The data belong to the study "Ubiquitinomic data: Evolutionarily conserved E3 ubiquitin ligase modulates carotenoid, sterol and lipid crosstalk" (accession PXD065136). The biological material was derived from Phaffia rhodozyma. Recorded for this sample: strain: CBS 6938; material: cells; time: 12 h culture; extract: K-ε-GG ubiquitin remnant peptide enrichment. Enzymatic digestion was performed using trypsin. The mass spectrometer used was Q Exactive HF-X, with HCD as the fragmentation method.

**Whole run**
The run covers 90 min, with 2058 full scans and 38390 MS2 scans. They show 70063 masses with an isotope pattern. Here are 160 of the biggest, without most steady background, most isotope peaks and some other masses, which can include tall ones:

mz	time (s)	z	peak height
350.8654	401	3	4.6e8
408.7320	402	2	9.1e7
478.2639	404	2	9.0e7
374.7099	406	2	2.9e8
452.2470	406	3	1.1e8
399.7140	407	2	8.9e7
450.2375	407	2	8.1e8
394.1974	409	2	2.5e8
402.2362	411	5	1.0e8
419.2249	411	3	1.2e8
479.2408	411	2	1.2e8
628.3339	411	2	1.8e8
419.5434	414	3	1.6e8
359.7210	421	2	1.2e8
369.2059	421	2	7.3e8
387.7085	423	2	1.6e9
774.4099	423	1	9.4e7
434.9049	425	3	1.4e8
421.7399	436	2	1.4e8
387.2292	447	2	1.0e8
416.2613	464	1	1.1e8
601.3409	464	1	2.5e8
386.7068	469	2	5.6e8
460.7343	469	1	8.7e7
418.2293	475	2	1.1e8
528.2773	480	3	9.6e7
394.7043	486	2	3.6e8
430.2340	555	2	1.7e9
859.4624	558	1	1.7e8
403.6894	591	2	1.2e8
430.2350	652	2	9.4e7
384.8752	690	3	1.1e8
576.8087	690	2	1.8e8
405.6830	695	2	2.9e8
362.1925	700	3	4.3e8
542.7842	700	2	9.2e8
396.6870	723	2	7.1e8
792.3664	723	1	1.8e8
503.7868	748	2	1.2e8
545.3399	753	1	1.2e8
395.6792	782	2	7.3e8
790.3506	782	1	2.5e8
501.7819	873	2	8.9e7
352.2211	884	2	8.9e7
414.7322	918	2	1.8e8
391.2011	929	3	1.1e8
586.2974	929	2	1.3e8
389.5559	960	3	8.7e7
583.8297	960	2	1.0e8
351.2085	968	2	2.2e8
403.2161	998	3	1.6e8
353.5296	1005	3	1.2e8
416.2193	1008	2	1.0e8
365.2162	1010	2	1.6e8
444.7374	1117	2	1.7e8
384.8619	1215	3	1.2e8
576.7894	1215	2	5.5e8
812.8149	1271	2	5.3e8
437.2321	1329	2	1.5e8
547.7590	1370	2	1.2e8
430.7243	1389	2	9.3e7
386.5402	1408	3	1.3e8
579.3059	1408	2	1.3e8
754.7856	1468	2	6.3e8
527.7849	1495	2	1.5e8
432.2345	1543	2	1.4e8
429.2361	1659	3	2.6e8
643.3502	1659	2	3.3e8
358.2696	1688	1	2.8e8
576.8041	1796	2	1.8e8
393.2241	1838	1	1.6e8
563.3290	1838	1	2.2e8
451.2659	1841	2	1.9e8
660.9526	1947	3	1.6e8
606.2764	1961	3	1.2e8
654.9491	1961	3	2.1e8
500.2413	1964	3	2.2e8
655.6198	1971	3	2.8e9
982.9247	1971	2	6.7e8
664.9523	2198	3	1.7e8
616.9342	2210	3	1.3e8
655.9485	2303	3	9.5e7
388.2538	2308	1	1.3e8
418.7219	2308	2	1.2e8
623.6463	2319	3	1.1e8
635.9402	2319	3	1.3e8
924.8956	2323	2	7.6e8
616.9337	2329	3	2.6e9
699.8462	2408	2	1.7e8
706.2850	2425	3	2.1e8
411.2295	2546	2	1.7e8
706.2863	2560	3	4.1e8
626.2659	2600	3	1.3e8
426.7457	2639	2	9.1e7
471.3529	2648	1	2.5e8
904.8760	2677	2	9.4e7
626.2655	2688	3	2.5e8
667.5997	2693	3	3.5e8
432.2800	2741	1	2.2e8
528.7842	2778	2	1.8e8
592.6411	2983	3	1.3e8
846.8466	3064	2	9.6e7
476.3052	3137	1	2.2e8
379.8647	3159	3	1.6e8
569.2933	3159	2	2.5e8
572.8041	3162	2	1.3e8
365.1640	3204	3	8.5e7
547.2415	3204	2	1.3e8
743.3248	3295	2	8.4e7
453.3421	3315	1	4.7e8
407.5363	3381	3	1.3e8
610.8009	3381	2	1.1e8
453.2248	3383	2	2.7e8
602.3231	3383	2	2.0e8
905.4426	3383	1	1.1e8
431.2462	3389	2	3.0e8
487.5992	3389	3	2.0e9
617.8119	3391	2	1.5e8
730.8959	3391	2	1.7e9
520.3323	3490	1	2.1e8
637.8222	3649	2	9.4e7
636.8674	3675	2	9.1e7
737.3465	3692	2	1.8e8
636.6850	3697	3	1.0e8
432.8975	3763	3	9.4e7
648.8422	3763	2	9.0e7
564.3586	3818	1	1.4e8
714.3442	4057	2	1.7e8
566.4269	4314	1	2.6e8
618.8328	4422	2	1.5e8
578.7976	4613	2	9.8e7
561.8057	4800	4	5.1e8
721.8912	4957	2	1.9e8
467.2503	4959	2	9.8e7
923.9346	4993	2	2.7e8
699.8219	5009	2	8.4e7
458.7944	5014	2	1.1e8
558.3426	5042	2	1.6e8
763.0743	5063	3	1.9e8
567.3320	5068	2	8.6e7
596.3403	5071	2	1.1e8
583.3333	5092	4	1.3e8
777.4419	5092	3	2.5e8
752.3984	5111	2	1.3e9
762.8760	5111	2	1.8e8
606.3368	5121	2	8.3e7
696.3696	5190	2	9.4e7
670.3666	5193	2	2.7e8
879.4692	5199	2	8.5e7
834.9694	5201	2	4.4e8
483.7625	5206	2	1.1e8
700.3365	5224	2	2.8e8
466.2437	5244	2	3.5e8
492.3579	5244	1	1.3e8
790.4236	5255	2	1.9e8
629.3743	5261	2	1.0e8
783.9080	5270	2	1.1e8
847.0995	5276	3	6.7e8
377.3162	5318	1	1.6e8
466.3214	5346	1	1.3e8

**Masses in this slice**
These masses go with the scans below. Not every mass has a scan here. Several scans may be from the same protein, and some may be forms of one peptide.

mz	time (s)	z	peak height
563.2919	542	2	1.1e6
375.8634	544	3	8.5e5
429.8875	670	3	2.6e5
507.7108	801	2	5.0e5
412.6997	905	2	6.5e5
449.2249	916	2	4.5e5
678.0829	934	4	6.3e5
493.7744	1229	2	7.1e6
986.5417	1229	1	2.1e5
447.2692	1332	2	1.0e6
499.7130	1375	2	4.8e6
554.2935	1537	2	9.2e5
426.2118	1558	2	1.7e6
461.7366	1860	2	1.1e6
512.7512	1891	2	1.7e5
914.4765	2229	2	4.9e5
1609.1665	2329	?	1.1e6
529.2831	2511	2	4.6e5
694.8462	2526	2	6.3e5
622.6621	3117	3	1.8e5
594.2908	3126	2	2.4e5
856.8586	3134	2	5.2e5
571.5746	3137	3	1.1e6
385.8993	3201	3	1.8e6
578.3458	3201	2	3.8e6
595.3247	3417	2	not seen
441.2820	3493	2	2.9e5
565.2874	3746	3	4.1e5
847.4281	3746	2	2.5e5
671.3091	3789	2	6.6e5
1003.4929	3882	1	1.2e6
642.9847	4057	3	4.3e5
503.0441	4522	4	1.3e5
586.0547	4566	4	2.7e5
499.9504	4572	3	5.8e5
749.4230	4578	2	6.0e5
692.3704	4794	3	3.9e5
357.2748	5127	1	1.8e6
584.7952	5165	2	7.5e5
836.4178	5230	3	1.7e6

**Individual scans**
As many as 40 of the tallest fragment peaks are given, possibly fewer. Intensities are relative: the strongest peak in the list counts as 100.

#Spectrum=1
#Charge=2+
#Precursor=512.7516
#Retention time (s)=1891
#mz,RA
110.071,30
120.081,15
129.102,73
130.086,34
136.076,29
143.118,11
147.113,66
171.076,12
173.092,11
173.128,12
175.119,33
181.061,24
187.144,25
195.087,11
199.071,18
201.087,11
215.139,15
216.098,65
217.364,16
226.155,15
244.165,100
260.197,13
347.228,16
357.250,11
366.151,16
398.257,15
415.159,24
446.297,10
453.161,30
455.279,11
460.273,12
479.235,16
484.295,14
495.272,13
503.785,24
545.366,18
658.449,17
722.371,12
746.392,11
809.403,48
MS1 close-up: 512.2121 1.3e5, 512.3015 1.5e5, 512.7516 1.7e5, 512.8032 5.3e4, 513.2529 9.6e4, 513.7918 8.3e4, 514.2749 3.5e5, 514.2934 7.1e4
Putative peptide: SQSSYDIPK
Certainty: near certain, 99%
Source protein: alcohol dehydrogenase (A0A0F7SJ45, Phaffia rhodozyma)
Fragment matches: y1 147.113, y2 244.165, y3 357.250, y6 722.371, y7 809.403, b2 216.098, y1-H2O 129.102, y1-NH3 130.086, y2-H2O 226.155, b2-NH3 199.071, SSYD internal 453.161, Y immonium 136.076
Probably mixed in: NGGHIVVSIK, charge 2, m/z 512.30; its peaks: y2 260.197, y3 347.228, b4 366.151, y4 446.297, b5 479.235, y5 545.366, y6 658.449

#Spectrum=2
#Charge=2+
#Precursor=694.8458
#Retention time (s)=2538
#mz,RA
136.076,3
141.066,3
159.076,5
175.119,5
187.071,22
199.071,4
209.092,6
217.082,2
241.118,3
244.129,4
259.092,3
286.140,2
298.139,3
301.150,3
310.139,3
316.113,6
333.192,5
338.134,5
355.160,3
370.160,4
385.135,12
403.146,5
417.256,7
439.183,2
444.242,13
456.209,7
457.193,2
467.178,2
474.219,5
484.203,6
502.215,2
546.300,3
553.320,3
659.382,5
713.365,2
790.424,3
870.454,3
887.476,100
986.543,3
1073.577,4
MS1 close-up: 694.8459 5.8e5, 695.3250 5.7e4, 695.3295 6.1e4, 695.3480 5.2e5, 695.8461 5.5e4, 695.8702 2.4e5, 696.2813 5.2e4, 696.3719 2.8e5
Putative peptide: GEESVPMLEK[+114.0429]R
Certainty: near certain, 99%
Source protein: GDP-fucose transporter (A0A0F7SFY4, Phaffia rhodozyma)
Fragment matches: y1 175.119, y2 417.256, y3 546.300, y4 659.382, y5 790.424, y6 887.476, y6^2 444.242, y7 986.543, y8 1073.577, b2 187.071, b3 316.113, b4 403.146, b5 502.215, y6-NH3 870.454, b4-H2O 385.135, b5-H2O 484.203, a2 159.076, a5 474.219, ES-H2O internal 199.071, ES internal 217.082, EE internal 259.092, PMLEK[+114.0429] internal 713.365

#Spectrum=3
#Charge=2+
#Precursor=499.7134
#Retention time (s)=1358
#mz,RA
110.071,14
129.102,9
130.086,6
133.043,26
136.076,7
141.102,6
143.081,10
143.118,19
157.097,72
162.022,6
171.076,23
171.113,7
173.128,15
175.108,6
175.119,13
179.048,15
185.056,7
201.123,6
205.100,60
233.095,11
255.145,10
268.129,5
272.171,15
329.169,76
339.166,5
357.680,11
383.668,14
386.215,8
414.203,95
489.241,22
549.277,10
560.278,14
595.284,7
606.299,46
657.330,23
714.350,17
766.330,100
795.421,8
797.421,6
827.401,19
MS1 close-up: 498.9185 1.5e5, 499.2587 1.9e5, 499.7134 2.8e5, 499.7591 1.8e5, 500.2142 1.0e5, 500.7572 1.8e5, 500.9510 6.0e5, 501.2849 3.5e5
Putative peptide: TMC[+57.0215]GYNPR
Certainty: near certain, 99%
Source protein: Protein kinase inhibitor (A0A0F7SX06, Phaffia rhodozyma)
Fragment matches: y1 175.119, y2 272.171, y3 386.215, y4 549.277, y5 606.299, y6 766.330, y6^2 383.668, b2 233.095, y2-NH3 255.145, a2 205.100, C(cam) immonium 133.043, Y immonium 136.076

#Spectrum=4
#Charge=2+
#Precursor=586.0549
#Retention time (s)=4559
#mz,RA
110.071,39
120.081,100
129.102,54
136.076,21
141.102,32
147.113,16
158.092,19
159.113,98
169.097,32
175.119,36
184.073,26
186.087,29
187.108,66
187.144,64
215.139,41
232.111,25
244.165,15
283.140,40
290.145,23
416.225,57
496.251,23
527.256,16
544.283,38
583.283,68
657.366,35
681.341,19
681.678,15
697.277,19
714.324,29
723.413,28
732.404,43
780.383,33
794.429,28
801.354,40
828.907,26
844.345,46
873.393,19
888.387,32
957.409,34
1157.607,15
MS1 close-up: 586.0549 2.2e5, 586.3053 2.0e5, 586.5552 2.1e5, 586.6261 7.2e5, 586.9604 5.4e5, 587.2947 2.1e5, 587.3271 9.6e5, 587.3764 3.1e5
Putative peptide: no peptide assigned
Seems to contain ions of: TPTRPGLFSSMSSFSR, charge 3, m/z 586.63; its peaks: y1 175.119, y4 496.251, y5 583.283, y6 714.324, b7 723.413, y7 801.354, y8 888.387

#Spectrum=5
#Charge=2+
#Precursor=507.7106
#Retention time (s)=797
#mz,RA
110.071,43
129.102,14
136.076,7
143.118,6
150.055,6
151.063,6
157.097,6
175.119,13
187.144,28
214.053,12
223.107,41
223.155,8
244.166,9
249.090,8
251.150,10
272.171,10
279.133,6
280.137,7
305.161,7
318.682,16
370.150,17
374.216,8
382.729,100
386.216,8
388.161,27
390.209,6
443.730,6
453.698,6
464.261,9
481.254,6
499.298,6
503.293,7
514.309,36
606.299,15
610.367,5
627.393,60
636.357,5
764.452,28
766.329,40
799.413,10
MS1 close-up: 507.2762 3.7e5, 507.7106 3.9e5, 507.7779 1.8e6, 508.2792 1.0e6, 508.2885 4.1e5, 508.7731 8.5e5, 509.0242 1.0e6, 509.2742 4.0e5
Compared with scan 3, the neutral mass is about 15.99 Da heavier. Shared peaks include that scan's y1, y2, y3, y5 and y6. Moved by the same mass: scan 3's b2 to 249.090.
Putative peptide: TM[+15.9949]C[+57.0215]GYNPR
Certainty: near certain, 99%
Source protein: Protein kinase inhibitor (A0A0F7SX06, Phaffia rhodozyma)
Fragment matches: y1 175.119, y2 272.171, y3 386.216, y5 606.299, y6 766.329, b2 249.090, Y immonium 136.076
Probably mixed in: SYHLNRPK, charge 2, m/z 507.78; its peaks: y2 244.166, b3 388.161, y4 514.309, y5 627.393, y6 764.452

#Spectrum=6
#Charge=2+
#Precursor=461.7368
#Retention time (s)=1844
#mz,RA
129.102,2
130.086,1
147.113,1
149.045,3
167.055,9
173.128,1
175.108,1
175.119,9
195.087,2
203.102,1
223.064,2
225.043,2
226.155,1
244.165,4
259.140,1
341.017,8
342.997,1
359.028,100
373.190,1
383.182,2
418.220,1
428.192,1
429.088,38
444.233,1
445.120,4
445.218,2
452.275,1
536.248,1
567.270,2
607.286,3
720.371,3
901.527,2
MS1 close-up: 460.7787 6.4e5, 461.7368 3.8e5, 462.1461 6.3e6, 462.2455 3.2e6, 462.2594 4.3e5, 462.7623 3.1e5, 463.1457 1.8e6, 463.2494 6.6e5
Putative peptide: TTLAETMR
Certainty: very likely, 90%
Source protein: Translational repressor Pumilio/PUF3 and related RNA-binding proteins (Puf superfamily) (A0A0F7SWM9, Phaffia rhodozyma)
Fragment matches: y1 175.119, y4 536.248, y5 607.286, y6 720.371, b2 203.102, a2 175.108

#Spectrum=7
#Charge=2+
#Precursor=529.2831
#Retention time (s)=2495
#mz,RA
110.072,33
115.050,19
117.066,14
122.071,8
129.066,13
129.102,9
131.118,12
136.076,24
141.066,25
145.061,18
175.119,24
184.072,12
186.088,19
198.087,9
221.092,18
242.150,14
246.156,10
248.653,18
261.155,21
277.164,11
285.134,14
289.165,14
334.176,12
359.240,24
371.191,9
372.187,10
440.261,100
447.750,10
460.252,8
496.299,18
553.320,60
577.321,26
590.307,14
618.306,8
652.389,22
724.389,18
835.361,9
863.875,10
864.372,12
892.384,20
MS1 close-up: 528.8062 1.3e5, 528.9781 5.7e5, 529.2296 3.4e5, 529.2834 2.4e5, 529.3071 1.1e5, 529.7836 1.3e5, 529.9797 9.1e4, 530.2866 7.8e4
Putative peptide: YGLFHPAPR
Certainty: near certain, 99%
Source protein: Predicted membrane protein (A0A0F7SG71, Phaffia rhodozyma)
Fragment matches: y1 175.119, y4 440.261, y5 577.321, y5^2 289.165, y6 724.389, y8^2 447.750, b2 221.092, b3 334.176, b5 618.306, a5 590.307, H immonium 110.072, Y immonium 136.076

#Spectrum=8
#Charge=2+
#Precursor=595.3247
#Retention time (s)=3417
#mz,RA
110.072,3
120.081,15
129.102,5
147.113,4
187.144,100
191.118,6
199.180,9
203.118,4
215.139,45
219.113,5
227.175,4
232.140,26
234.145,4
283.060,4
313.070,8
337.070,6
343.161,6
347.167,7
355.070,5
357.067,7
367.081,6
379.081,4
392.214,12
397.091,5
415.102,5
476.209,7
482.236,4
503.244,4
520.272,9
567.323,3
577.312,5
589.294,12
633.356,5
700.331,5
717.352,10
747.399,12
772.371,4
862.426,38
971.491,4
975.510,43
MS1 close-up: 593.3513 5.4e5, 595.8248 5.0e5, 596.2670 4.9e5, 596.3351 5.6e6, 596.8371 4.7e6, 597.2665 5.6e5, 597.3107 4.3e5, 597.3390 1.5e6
Putative peptide: TLIDNLQSASK
Certainty: near certain, 99%
Source protein: Uncharacterized protein (A0A0F7STT4, Phaffia rhodozyma)
Fragment matches: y1 147.113, y2 234.145, y4 392.214, y5 520.272, y6 633.356, y7 747.399, y8 862.426, y9 975.510, b2 215.139, y1-H2O 129.102, y5-NH3 503.244, a2 187.144, LI-CO internal 199.180, LI internal 227.175, IDN internal 343.161

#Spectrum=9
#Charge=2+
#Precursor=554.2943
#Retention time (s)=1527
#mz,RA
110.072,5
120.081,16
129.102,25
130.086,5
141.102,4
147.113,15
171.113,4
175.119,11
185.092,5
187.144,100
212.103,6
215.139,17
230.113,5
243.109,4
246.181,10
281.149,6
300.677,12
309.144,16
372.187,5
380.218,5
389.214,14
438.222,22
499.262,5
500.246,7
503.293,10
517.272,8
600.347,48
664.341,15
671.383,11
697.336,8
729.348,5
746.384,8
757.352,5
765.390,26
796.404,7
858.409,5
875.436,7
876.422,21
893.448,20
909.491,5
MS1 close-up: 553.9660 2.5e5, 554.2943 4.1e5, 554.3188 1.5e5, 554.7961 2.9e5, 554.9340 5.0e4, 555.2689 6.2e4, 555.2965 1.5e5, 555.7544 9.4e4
Putative peptide: TLQTFQNQK
Certainty: near certain, 99%
Source protein: G protein beta subunit-like protein (A0A0F7SN39, Phaffia rhodozyma)
Fragment matches: y1 147.113, y3 389.214, y4 517.272, y5 664.341, y6 765.390, y7 893.448, b2 215.139, y1-H2O 129.102, y1-NH3 130.086, y3-NH3 372.187, y4-H2O 499.262, y4-NH3 500.246, y7-H2O 875.436, y7-NH3 876.422, y7-H2O^2 438.222, a2 187.144, QT-H2O internal 212.103, QT internal 230.113, QN internal 243.109, F immonium 120.081

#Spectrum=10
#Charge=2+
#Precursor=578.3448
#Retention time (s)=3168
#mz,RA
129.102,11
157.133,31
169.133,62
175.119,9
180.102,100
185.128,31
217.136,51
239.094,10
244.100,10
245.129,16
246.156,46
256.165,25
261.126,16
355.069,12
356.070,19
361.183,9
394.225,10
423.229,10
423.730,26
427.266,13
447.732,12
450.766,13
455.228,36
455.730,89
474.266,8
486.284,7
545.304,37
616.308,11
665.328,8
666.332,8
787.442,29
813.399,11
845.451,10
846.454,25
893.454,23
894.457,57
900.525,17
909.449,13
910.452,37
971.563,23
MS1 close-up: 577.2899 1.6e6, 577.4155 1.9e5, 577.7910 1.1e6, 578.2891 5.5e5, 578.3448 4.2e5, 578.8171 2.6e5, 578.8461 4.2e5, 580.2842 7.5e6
Putative peptide: ALALK[+114.0429]ALDAR
Certainty: near certain, 99%
Source protein: Predicted membrane protein (A0A0F7SG71, Phaffia rhodozyma)
Fragment matches: y1 175.119, y2 246.156, y3 361.183, y4 474.266, y5 545.304, y6 787.442, y6^2 394.225, y7 900.525, y7^2 450.766, y8 971.563, y8^2 486.284, b2 185.128, b3 256.165, a2 157.133, ALK[+114.0429] internal 427.266

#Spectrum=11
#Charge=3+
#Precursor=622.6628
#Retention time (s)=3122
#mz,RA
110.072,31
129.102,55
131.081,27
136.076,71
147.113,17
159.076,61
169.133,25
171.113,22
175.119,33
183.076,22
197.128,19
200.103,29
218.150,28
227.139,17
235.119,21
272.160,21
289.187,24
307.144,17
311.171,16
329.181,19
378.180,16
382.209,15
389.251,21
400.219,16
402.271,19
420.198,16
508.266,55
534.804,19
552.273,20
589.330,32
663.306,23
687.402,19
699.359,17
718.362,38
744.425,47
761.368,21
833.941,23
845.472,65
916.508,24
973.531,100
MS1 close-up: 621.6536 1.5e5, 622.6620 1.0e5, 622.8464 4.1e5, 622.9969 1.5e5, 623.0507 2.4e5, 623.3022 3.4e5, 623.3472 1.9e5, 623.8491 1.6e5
Putative peptide: AQGLVHQLDSEVAEK[+114.0429]K
Certainty: very likely, 90%
Source protein: Uncharacterized protein (A0A0F7STT4, Phaffia rhodozyma)
Fragment matches: y1 147.113, y2 389.251, y4 589.330, y11^2 699.359, y14^2 833.941, b2 200.103, y1-H2O 129.102, y6-H2O^2 400.219, b2-NH3 183.076, H immonium 110.072
Probably mixed in: SALGATGGVEIAKA, charge 2, m/z 622.85; its peaks: b2 159.076, y2 218.150, b3 272.160, y3 289.187, b4 329.181, y4 402.271, y7 687.402, y8 744.425, y9 845.472, y10 916.508, y11 973.531

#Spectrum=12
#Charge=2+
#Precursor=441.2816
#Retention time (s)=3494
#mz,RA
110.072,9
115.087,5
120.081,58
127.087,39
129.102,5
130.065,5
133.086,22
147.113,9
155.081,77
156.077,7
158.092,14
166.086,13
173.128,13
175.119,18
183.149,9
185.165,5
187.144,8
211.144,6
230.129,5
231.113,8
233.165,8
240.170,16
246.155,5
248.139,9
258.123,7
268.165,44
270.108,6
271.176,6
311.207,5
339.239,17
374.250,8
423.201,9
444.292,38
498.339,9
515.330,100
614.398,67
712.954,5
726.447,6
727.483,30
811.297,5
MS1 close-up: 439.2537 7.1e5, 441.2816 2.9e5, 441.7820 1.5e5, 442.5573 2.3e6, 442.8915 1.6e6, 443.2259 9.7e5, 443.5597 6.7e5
Putative peptide: GPLVAGVLR
Certainty: near certain, 99%
Source protein: Protein kinase inhibitor (A0A0F7SX06, Phaffia rhodozyma)
Fragment matches: y1 175.119, y4 444.292, y5 515.330, y6 614.398, y7 727.483, b2 155.081, b3 268.165, y1-NH3 158.092, y2-NH3 271.176, a2 127.087, a3 240.170, PL-CO internal 183.149, PL internal 211.144

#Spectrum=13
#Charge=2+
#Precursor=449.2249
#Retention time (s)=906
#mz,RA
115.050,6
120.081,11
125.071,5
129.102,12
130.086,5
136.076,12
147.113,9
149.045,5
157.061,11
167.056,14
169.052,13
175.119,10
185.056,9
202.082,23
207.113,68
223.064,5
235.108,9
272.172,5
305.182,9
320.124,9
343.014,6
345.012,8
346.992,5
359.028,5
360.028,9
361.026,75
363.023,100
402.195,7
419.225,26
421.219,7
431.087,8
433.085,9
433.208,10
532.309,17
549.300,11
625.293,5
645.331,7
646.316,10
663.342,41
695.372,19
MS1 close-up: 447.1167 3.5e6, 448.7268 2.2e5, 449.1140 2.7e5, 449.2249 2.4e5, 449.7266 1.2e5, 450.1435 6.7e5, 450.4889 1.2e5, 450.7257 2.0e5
Putative peptide: SFNTTTAR
Certainty: likely, 75%
Competing matches: SNYINGTK isolated at M+1, long shot, 5%; none of these, long shot, 20%
Source protein: G protein beta subunit-like protein (A0A0F7SN39, Phaffia rhodozyma), if the peptide is right
Fragment matches for the first candidate: y1 175.119, y5 549.300, y6 663.342, b2 235.108, y6-H2O 645.331, y6-NH3 646.316, a2 207.113, F immonium 120.081

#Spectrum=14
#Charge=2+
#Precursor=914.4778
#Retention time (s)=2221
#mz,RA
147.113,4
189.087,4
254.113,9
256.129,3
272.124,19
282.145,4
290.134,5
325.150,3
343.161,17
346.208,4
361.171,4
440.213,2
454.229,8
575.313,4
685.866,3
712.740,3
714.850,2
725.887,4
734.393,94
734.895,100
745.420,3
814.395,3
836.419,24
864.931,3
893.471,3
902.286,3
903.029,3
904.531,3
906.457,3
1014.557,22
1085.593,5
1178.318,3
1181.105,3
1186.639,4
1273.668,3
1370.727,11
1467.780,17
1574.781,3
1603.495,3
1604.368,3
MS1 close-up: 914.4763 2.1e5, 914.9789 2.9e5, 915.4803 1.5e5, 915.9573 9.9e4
Putative peptide: STTAPPSTAPATGITQAQK
Certainty: near certain, 99%
Source protein: Tryptophan--tRNA ligase, cytoplasmic (A0A0F7SF81, Phaffia rhodozyma)
Fragment matches: y1 147.113, y3 346.208, y5 575.313, y7 745.420, y10 1014.557, y11 1085.593, y12 1186.639, y13 1273.668, y14 1370.727, y14^2 685.866, y15 1467.780, y15^2 734.393, b2 189.087, b3 290.134, b4 361.171, b9 814.395, b3-H2O 272.124, b4-H2O 343.161, b5-H2O 440.213, PPS internal 282.145, PPSTA internal 454.229, y15^2+i 734.895

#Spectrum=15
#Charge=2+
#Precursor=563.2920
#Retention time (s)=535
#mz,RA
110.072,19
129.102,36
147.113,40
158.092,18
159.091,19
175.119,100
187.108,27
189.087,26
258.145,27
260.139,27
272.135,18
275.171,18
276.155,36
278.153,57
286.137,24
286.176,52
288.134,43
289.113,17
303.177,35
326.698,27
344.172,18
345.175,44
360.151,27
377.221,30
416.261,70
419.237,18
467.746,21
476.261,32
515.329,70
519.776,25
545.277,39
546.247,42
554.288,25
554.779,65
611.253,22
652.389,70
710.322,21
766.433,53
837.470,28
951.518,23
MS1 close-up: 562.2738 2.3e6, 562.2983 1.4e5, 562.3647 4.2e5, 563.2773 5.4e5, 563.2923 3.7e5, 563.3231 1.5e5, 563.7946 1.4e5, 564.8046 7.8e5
Putative peptide: SSNANHVIQR
Certainty: near certain, 99%
Source protein: Translational repressor Pumilio/PUF3 and related RNA-binding proteins (Puf superfamily) (A0A0F7SWM9, Phaffia rhodozyma)
Fragment matches: y1 175.119, y2 303.177, y3 416.261, y4 515.329, y5 652.389, y5^2 326.698, y6 766.433, y7 837.470, y7^2 419.237, y8 951.518, y8^2 476.261, y9^2 519.776, b3 289.113, b4 360.151, b6 611.253, b7 710.322, y1-NH3 158.092, y8-NH3^2 467.746, parent-H2O^2 554.288, parent-NH3^2 554.779, H immonium 110.072

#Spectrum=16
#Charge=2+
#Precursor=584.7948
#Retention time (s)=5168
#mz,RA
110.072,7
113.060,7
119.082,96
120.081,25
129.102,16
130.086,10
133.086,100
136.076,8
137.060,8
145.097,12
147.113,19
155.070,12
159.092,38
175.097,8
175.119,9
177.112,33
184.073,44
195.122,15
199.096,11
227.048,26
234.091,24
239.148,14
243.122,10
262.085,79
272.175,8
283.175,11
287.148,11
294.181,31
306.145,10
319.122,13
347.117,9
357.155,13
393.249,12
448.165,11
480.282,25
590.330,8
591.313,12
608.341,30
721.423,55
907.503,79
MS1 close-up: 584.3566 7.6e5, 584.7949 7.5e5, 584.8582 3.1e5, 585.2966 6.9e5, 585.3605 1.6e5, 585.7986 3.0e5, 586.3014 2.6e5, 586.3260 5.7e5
Putative peptide: TC[+57.0215]WLQSVFK
Certainty: near certain, 99%
Source protein: Tryptophan--tRNA ligase, cytoplasmic (A0A0F7SF81, Phaffia rhodozyma)
Fragment matches: y1 147.113, y2 294.181, y3 393.249, y4 480.282, y5 608.341, y6 721.423, y7 907.503, b2 262.085, b3 448.165, y1-H2O 129.102, y1-NH3 130.086, y5-H2O 590.330, y5-NH3 591.313, a2 234.091, C[+57.0215]W-CO internal 319.122, C[+57.0215]W internal 347.117, F immonium 120.081, W immonium 159.092

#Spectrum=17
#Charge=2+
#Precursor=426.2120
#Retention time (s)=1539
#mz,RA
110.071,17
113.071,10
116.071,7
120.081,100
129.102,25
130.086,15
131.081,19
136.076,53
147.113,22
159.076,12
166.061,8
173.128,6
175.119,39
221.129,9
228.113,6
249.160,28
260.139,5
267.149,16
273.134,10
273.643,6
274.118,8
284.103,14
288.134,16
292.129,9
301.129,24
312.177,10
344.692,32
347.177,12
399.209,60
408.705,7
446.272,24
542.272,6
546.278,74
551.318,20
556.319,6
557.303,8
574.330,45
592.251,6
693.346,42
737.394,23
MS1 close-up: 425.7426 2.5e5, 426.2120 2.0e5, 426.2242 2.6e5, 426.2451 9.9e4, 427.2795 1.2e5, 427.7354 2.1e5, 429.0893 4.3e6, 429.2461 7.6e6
Putative peptide: GTFFSHR
Certainty: near certain, 99%
Source protein: Tryptophan--tRNA ligase, cytoplasmic (A0A0F7SF81, Phaffia rhodozyma)
Fragment matches: y1 175.119, y2 312.177, y3 399.209, y4 546.278, y4^2 273.643, y5 693.346, y5^2 347.177, b2 159.076, b3-H2O 288.134, a2 131.081, H immonium 110.071, F immonium 120.081

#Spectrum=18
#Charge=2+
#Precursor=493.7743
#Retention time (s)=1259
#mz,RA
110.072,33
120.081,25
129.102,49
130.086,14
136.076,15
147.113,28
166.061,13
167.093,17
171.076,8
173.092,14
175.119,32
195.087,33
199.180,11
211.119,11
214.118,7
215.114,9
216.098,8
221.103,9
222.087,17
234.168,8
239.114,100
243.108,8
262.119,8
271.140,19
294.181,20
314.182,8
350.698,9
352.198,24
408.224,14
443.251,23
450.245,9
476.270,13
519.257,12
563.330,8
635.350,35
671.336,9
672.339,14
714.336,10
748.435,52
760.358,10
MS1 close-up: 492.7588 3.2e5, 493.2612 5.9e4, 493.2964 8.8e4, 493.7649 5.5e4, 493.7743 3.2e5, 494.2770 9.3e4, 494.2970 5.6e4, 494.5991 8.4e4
Putative peptide: THIVQNFK
Certainty: near certain, 99%
Source protein: Translational repressor Pumilio/PUF3 and related RNA-binding proteins (Puf superfamily) (A0A0F7SWM9, Phaffia rhodozyma)
Fragment matches: y1 147.113, y2 294.181, y3 408.224, y5 635.350, y6 748.435, y7^2 443.251, b2 239.114, b3 352.198, y1-H2O 129.102, y1-NH3 130.086, y4-NH3 519.257, b2-H2O 221.103, a2 211.119, QN-CO internal 215.114, QN internal 243.108, NF internal 262.119, H immonium 110.072, F immonium 120.081

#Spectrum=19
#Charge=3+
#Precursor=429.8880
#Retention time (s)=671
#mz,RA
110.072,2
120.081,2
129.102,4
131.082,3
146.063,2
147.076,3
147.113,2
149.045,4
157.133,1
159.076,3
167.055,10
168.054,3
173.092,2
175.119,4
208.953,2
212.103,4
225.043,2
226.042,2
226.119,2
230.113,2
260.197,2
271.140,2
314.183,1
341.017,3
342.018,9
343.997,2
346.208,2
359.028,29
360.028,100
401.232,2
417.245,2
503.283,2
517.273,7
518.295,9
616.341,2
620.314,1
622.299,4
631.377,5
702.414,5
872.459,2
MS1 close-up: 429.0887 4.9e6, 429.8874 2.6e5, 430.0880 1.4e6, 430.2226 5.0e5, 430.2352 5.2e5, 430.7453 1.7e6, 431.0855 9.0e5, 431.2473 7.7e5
Putative peptide: [+42.0106]-MNKPSPK[+114.0429]SSR
Certainty: toss-up, 50%
Competing matches: none of these, toss-up, 50%
Source protein: Translational repressor Pumilio/PUF3 and related RNA-binding proteins (Puf superfamily) (A0A0F7SWM9, Phaffia rhodozyma), if the peptide is right
Fragment matches: y1 175.119, y7 872.459, a1 146.063

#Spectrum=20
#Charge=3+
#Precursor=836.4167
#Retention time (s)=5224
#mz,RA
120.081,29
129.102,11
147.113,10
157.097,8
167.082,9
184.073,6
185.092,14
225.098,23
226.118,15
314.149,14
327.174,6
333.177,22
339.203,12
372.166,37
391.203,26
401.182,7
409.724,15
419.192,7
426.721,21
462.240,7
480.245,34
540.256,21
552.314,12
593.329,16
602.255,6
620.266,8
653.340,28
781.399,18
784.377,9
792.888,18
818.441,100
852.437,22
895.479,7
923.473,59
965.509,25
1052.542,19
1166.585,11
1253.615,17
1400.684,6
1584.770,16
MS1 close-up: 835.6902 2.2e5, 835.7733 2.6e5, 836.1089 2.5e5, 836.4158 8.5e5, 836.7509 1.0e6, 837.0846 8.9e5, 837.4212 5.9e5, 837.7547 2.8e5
Putative peptide: SHFPAIQAAPSFSNSFPQIFGEK
Certainty: near certain, 99%
Source protein: Tryptophan--tRNA ligase, cytoplasmic (A0A0F7SF81, Phaffia rhodozyma)
Fragment matches: y1 147.113, y3 333.177, y4 480.245, y5 593.329, y7 818.441, y7^2 409.724, y8 965.509, y9 1052.542, y10 1166.585, y11 1253.615, y12 1400.684, y14 1584.770, y14^2 792.888, b2 225.098, b3 372.166, b5 540.256, b6 653.340, b6^2 327.174, b7 781.399, b7^2 391.203, b8 852.437, b8^2 426.721, b9 923.473, b9^2 462.240, y1-H2O 129.102, y14-NH3^2 784.377, a9 895.479, PS-CO internal 157.097, PS-H2O internal 167.082, PS internal 185.092, PQ internal 226.118, PQI internal 339.203, PSFS internal 419.192, PAIQAA internal 552.314, PSFSNS internal 620.266, F immonium 120.081

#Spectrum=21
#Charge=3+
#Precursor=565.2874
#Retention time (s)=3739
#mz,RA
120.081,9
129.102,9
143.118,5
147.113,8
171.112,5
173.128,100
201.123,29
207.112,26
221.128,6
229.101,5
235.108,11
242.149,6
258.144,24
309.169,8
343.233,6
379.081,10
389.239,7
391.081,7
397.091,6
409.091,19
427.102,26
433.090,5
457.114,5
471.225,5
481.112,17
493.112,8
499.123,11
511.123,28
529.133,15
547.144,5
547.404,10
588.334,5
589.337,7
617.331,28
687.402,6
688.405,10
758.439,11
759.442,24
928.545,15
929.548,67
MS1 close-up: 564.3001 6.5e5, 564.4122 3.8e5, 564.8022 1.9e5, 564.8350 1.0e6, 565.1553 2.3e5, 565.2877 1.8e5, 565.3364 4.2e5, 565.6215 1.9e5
Putative peptide: SFVK[+114.0429]GEESVPMLEK
Certainty: very likely, 90%
Source protein: GDP-fucose transporter (A0A0F7SFY4, Phaffia rhodozyma)
Fragment matches: y1 147.113, y3 389.239, y5 617.331, y5^2 309.169, b2 235.108, y1-H2O 129.102, y2-H2O 258.144, a2 207.112, F immonium 120.081
Probably mixed in: TVGLAVEQAIK, charge 2, m/z 564.83; its peaks: b2 201.123, y5 588.334, y6 687.402, y7 758.439, y9 928.545

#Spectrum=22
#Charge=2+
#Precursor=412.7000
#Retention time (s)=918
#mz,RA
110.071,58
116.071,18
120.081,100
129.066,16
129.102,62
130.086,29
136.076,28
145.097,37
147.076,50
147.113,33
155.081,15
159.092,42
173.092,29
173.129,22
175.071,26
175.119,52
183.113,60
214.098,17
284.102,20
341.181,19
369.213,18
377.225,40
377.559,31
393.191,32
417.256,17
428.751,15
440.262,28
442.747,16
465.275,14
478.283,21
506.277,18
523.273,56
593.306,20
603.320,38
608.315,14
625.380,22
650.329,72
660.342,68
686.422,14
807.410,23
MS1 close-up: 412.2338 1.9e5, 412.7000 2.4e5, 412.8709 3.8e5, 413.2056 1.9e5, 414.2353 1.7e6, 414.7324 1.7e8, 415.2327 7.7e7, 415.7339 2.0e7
Putative peptide: SSGSIMSR
Certainty: near certain, 99%
Source protein: Protein kinase inhibitor (A0A0F7SX06, Phaffia rhodozyma)
Fragment matches: y1 175.119, y3 393.191, y4 506.277, y5 593.306, y6 650.329, b2 175.071, a2 147.076

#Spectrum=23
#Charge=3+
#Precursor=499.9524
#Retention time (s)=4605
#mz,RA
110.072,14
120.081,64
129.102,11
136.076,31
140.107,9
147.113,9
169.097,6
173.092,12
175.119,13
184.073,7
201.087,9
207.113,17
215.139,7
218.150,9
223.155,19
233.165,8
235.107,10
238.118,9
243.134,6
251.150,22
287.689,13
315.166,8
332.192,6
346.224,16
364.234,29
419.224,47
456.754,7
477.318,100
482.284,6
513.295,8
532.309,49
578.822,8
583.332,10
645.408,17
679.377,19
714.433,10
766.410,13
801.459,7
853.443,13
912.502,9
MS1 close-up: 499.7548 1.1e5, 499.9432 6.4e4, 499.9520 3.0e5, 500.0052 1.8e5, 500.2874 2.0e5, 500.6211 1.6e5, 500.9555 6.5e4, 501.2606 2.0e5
Putative peptide: HILLPASSFISNAK
Certainty: near certain, 99%
Source protein: Protein kinase inhibitor (A0A0F7SX06, Phaffia rhodozyma)
Fragment matches: y1 147.113, y2 218.150, y3 332.192, y4 419.224, y5 532.309, y6 679.377, y7 766.410, y8 853.443, b2 251.150, b3 364.234, b4 477.318, b5^2 287.689, b6 645.408, y1-H2O 129.102, y3-NH3 315.166, b3-H2O 346.224, b7-H2O 714.433, b8-H2O 801.459, a2 223.155, PA internal 169.097, SF-CO internal 207.113, SF internal 235.107, H immonium 110.072, F immonium 120.081

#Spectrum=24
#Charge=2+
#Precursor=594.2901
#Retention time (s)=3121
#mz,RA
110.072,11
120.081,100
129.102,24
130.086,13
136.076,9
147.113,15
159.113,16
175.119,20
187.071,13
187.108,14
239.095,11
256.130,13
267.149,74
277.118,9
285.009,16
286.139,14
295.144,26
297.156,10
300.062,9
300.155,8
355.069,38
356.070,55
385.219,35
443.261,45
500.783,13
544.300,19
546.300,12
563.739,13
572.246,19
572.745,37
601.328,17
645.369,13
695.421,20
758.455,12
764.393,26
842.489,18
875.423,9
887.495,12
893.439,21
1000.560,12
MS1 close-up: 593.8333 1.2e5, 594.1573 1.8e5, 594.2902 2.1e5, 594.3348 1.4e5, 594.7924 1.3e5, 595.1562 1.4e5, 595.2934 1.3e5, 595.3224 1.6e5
Putative peptide: FFEYGTPAQK
Certainty: near certain, 99%
Source protein: Translational repressor Pumilio/PUF3 and related RNA-binding proteins (Puf superfamily) (A0A0F7SWM9, Phaffia rhodozyma)
Fragment matches: y1 147.113, y4 443.261, y6 601.328, y7 764.393, y8 893.439, b2 295.144, y1-H2O 129.102, y1-NH3 130.086, y8-H2O 875.423, a2 267.149, GTP internal 256.130, FE internal 277.118, PAQ internal 297.156, F immonium 120.081, Y immonium 136.076

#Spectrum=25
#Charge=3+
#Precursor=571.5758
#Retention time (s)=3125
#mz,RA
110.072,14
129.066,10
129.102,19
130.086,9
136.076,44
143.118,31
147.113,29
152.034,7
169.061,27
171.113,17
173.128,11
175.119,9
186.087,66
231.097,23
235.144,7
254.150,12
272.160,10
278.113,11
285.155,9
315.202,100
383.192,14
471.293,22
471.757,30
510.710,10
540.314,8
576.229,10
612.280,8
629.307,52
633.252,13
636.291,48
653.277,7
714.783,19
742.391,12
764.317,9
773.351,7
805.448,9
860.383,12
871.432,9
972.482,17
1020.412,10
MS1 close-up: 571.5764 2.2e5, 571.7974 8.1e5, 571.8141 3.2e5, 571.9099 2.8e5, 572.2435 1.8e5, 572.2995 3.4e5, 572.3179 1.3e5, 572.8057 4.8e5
Putative peptide: GQVYNMC[+57.0215]SHPFGC[+57.0215]R
Certainty: near certain, 99%
Source protein: Translational repressor Pumilio/PUF3 and related RNA-binding proteins (Puf superfamily) (A0A0F7SWM9, Phaffia rhodozyma)
Fragment matches: y1 175.119, y5 636.291, y6 773.351, y7 860.383, y8 1020.412, y8^2 510.710, y9^2 576.229, y10^2 633.252, y11^2 714.783, y12^2 764.317, b2 186.087, b3 285.155, b2-NH3 169.061, H immonium 110.072, Y immonium 136.076

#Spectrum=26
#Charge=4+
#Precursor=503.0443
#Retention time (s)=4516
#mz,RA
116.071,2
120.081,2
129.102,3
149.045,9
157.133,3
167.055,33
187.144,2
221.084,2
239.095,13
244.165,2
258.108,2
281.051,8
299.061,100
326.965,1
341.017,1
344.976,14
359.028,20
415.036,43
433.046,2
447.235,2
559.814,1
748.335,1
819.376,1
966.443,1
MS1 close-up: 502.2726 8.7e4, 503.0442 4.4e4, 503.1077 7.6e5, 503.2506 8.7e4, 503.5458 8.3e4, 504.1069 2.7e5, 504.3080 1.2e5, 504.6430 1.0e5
Putative peptide: unidentified

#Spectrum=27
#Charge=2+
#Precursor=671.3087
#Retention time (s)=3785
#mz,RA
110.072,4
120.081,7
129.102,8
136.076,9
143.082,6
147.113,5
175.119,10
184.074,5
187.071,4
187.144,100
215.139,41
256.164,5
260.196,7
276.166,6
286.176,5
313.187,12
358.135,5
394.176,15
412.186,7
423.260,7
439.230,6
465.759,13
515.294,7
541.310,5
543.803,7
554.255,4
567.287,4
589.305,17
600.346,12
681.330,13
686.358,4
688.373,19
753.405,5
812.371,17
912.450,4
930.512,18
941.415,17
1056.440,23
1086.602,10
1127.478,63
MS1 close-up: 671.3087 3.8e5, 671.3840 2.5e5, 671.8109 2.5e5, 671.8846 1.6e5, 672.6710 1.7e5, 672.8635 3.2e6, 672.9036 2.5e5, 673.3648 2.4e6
Putative peptide: TLADEMNQYTR
Certainty: near certain, 99%
Source protein: Translational repressor Pumilio/PUF3 and related RNA-binding proteins (Puf superfamily) (A0A0F7SWM9, Phaffia rhodozyma)
Fragment matches: y1 175.119, y2 276.166, y3 439.230, y4 567.287, y5 681.330, y6 812.371, y7 941.415, y8 1056.440, y9 1127.478, b2 215.139, b3 286.176, a2 187.144, AD internal 187.071, Y immonium 136.076

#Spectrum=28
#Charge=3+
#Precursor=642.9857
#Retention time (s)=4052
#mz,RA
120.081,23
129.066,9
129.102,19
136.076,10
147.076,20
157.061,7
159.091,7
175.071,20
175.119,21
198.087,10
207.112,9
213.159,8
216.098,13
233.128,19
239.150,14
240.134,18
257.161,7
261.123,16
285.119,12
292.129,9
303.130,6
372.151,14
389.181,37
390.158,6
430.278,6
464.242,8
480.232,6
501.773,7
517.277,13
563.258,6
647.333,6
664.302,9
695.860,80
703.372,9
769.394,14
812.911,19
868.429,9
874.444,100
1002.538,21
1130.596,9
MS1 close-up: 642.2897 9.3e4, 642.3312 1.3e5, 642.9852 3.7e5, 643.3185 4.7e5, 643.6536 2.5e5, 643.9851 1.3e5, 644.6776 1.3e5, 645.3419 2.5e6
Putative peptide: SSQSFPYQKPLTC[+57.0215]LDR
Certainty: near certain, 99%
Source protein: Translational repressor Pumilio/PUF3 and related RNA-binding proteins (Puf superfamily) (A0A0F7SWM9, Phaffia rhodozyma)
Fragment matches: y1 175.119, y4 563.258, y5 664.302, y7 874.444, y8 1002.538, y8^2 501.773, y9 1130.596, y10^2 647.333, y11^2 695.860, y12^2 769.394, y13^2 812.911, b2 175.071, b3 303.130, b4 390.158, y14-NH3^2 868.429, b2-H2O 157.061, b3-H2O 285.119, b4-H2O 372.151, a2 147.076, SQ-H2O internal 198.087, SQ internal 216.098, PY-CO internal 233.128, QK internal 257.161, PY internal 261.123, YQ internal 292.129, PYQ internal 389.181, PYQK internal 517.277, F immonium 120.081, Y immonium 136.076

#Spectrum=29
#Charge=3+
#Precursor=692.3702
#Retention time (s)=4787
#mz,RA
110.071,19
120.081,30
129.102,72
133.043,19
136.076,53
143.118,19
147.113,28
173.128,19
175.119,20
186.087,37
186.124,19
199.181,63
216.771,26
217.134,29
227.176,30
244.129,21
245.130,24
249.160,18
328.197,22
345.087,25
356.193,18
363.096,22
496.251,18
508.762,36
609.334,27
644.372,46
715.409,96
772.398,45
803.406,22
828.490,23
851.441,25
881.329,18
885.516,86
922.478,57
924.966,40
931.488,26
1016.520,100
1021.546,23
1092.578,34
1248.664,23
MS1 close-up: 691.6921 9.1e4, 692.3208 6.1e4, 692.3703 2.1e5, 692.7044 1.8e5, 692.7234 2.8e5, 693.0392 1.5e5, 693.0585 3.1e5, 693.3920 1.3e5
Putative peptide: ILDKFEQGKPFYLYTGR
Certainty: near certain, 99%
Source protein: Tryptophan--tRNA ligase, cytoplasmic (A0A0F7SF81, Phaffia rhodozyma)
Fragment matches: y1 175.119, y4 496.251, y5 609.334, y6 772.398, y8 1016.520, y8^2 508.762, y13^2 803.406, y15^2 924.966, b2 227.176, b8 931.488, b15^2 922.478, a2 199.181, GK internal 186.124, PF-CO internal 217.134, DK internal 244.129, PF internal 245.130, F immonium 120.081, Y immonium 136.076
Probably mixed in: GQSVLIHTGAGAVGIAANQLAK, charge 3, m/z 692.72; its peaks: y1 147.113, b2 186.087, y6 644.372, y7 715.409, y8 828.490, y9 885.516, b11 1021.546, b12 1092.578, b14 1248.664

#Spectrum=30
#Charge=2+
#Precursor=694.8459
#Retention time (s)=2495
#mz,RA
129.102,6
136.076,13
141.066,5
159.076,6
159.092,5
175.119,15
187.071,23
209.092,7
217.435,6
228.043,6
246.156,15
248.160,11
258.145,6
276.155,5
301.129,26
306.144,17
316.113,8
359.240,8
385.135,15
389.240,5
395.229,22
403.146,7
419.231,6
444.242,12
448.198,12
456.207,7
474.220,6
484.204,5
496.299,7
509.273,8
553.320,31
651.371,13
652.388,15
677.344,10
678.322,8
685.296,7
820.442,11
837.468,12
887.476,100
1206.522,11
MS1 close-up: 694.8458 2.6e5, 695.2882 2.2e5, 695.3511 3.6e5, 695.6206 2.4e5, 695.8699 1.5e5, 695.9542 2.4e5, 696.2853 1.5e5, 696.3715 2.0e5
Same precursor as scan 2. The peaks in common include scan 2's b2, b3, b4, y1, y6 and y6^2.
Putative peptide: GEESVPMLEK[+114.0429]R
Certainty: near certain, 99%
Source protein: GDP-fucose transporter (A0A0F7SFY4, Phaffia rhodozyma)
Fragment matches: y1 175.119, y6 887.476, y6^2 444.242, b2 187.071, b3 316.113, b4 403.146, b4-H2O 385.135, b5-H2O 484.204, a2 159.076

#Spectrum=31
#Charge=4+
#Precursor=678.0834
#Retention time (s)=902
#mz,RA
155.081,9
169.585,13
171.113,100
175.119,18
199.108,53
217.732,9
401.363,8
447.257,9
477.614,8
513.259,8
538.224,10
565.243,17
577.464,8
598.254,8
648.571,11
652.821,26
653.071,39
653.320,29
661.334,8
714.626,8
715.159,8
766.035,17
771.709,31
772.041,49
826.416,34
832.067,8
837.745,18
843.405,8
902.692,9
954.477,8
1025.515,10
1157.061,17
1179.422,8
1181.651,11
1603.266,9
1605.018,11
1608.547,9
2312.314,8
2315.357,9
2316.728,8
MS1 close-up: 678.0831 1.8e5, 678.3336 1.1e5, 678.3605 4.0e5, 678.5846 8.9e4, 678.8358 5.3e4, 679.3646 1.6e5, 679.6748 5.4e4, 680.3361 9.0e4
Putative peptide: TPPTPSSHAHTQSIGGQAQGGQHAQTK
Certainty: toss-up, 60%
Competing matches: none of these, toss-up, 40%
Source protein: Translational repressor Pumilio/PUF3 and related RNA-binding proteins (Puf superfamily) (A0A0F7SWM9, Phaffia rhodozyma), if the peptide is right
Fragment matches: y4 447.257, y8 826.416, y9 954.477, y10 1025.515, y10^2 513.259, y23^2 1157.061, y23^3 771.709, y25^3 837.745, y26^4 652.821, b2 199.108, a2 171.113, y26^4+i 653.071, y26^4+2i 653.320, y23^3+i 772.041

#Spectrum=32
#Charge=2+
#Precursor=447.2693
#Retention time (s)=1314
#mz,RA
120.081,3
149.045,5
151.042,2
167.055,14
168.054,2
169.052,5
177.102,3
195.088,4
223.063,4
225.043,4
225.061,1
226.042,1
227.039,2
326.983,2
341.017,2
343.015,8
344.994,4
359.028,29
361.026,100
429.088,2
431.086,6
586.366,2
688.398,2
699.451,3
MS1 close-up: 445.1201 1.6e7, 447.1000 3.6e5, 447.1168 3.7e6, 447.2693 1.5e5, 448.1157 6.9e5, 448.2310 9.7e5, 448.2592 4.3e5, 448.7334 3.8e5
Putative peptide: GHIVQLAR
Certainty: very likely, 90%
Source protein: Translational repressor Pumilio/PUF3 and related RNA-binding proteins (Puf superfamily) (A0A0F7SWM9, Phaffia rhodozyma)
Fragment matches: y5 586.366, y6 699.451, b2 195.088

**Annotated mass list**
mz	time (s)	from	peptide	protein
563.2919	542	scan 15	SSNANHVIQR	Translational repressor Pumilio/PUF3 and related RNA-binding proteins (Puf superfamily) (A0A0F7SWM9)
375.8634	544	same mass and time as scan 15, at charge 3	SSNANHVIQR	Translational repressor Pumilio/PUF3 and related RNA-binding proteins (Puf superfamily) (A0A0F7SWM9)
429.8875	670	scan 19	[+42.0106]-MNKPSPK[+114.0429]SSR (uncertain)	Translational repressor Pumilio/PUF3 and related RNA-binding proteins (Puf superfamily) (A0A0F7SWM9), if the peptide is right
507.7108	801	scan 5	TM[+15.9949]C[+57.0215]GYNPR	Protein kinase inhibitor (A0A0F7SX06)
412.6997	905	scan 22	SSGSIMSR	Protein kinase inhibitor (A0A0F7SX06)
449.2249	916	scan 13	SFNTTTAR (uncertain)	G protein beta subunit-like protein (A0A0F7SN39), if the peptide is right
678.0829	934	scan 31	TPPTPSSHAHTQSIGGQAQGGQHAQTK (uncertain)	Translational repressor Pumilio/PUF3 and related RNA-binding proteins (Puf superfamily) (A0A0F7SWM9), if the peptide is right
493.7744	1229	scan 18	THIVQNFK	Translational repressor Pumilio/PUF3 and related RNA-binding proteins (Puf superfamily) (A0A0F7SWM9)
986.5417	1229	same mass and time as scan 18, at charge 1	THIVQNFK	Translational repressor Pumilio/PUF3 and related RNA-binding proteins (Puf superfamily) (A0A0F7SWM9)
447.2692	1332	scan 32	GHIVQLAR	Translational repressor Pumilio/PUF3 and related RNA-binding proteins (Puf superfamily) (A0A0F7SWM9)
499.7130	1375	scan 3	TMC[+57.0215]GYNPR	Protein kinase inhibitor (A0A0F7SX06)
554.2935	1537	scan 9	TLQTFQNQK	G protein beta subunit-like protein (A0A0F7SN39)
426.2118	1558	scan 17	GTFFSHR	Tryptophan--tRNA ligase, cytoplasmic (A0A0F7SF81)
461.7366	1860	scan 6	TTLAETMR	Translational repressor Pumilio/PUF3 and related RNA-binding proteins (Puf superfamily) (A0A0F7SWM9)
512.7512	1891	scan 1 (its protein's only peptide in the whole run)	SQSSYDIPK	alcohol dehydrogenase (A0A0F7SJ45) (rests on one peptide)
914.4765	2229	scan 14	STTAPPSTAPATGITQAQK	Tryptophan--tRNA ligase, cytoplasmic (A0A0F7SF81)
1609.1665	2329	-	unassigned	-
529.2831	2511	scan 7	YGLFHPAPR	Predicted membrane protein (A0A0F7SG71)
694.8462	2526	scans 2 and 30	GEESVPMLEK[+114.0429]R	GDP-fucose transporter (A0A0F7SFY4)
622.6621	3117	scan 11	AQGLVHQLDSEVAEK[+114.0429]K	Uncharacterized protein (A0A0F7STT4)
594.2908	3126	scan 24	FFEYGTPAQK	Translational repressor Pumilio/PUF3 and related RNA-binding proteins (Puf superfamily) (A0A0F7SWM9)
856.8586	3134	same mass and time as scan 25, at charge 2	GQVYNMC[+57.0215]SHPFGC[+57.0215]R	Translational repressor Pumilio/PUF3 and related RNA-binding proteins (Puf superfamily) (A0A0F7SWM9)
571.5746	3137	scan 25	GQVYNMC[+57.0215]SHPFGC[+57.0215]R	Translational repressor Pumilio/PUF3 and related RNA-binding proteins (Puf superfamily) (A0A0F7SWM9)
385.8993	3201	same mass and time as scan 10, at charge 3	ALALK[+114.0429]ALDAR	Predicted membrane protein (A0A0F7SG71)
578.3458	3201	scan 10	ALALK[+114.0429]ALDAR	Predicted membrane protein (A0A0F7SG71)
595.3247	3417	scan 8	TLIDNLQSASK	Uncharacterized protein (A0A0F7STT4)
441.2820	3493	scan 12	GPLVAGVLR	Protein kinase inhibitor (A0A0F7SX06)
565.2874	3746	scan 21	SFVK[+114.0429]GEESVPMLEK	GDP-fucose transporter (A0A0F7SFY4)
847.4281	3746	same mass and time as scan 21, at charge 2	SFVK[+114.0429]GEESVPMLEK	GDP-fucose transporter (A0A0F7SFY4)
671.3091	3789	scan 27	TLADEMNQYTR	Translational repressor Pumilio/PUF3 and related RNA-binding proteins (Puf superfamily) (A0A0F7SWM9)
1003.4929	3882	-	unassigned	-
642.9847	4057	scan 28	SSQSFPYQKPLTC[+57.0215]LDR	Translational repressor Pumilio/PUF3 and related RNA-binding proteins (Puf superfamily) (A0A0F7SWM9)
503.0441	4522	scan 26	unassigned	-
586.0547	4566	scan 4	unassigned	-
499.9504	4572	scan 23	HILLPASSFISNAK	Protein kinase inhibitor (A0A0F7SX06)
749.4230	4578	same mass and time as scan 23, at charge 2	HILLPASSFISNAK	Protein kinase inhibitor (A0A0F7SX06)
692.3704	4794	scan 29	ILDKFEQGKPFYLYTGR	Tryptophan--tRNA ligase, cytoplasmic (A0A0F7SF81)
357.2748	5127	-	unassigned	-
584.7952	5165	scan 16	TC[+57.0215]WLQSVFK	Tryptophan--tRNA ligase, cytoplasmic (A0A0F7SF81)
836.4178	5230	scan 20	SHFPAIQAAPSFSNSFPQIFGEK	Tryptophan--tRNA ligase, cytoplasmic (A0A0F7SF81)

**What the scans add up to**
- Scans 2, 21 and 30: 2 peptides of GDP-fucose transporter (A0A0F7SFY4, Phaffia rhodozyma). These scans cover residues 372-386 of its 486 residues.
- Scans 3, 5, 12, 22 and 23: 4 peptides of Protein kinase inhibitor (A0A0F7SX06, Phaffia rhodozyma). These scans cover residues 217-224, 251-258, 286-299 and 428-436 of its 788 residues.
- Scans 6, 15, 18, 24, 25, 27, 28 and 32: 8 peptides of Translational repressor Pumilio/PUF3 and related RNA-binding proteins (Puf superfamily) (A0A0F7SWM9, Phaffia rhodozyma). These scans cover residues 483-500, 545-554, 571-584, 600-610, 635-650 and 727-742 of its 808 residues. Scans 19 and 31 may belong here too.
- Scans 7 and 10: 2 peptides of Predicted membrane protein (A0A0F7SG71, Phaffia rhodozyma). These scans cover residues 61-69 and 315-324 of its 374 residues.
- Scans 8 and 11: 2 peptides of Uncharacterized protein (A0A0F7STT4, Phaffia rhodozyma). These scans cover residues 66-92 of its 105 residues.
- Scans 14, 16, 17, 20 and 29: 5 peptides of Tryptophan--tRNA ligase, cytoplasmic (A0A0F7SF81, Phaffia rhodozyma). These scans cover residues 179-197, 265-271, 276-292, 310-318 and 410-432 of its 615 residues.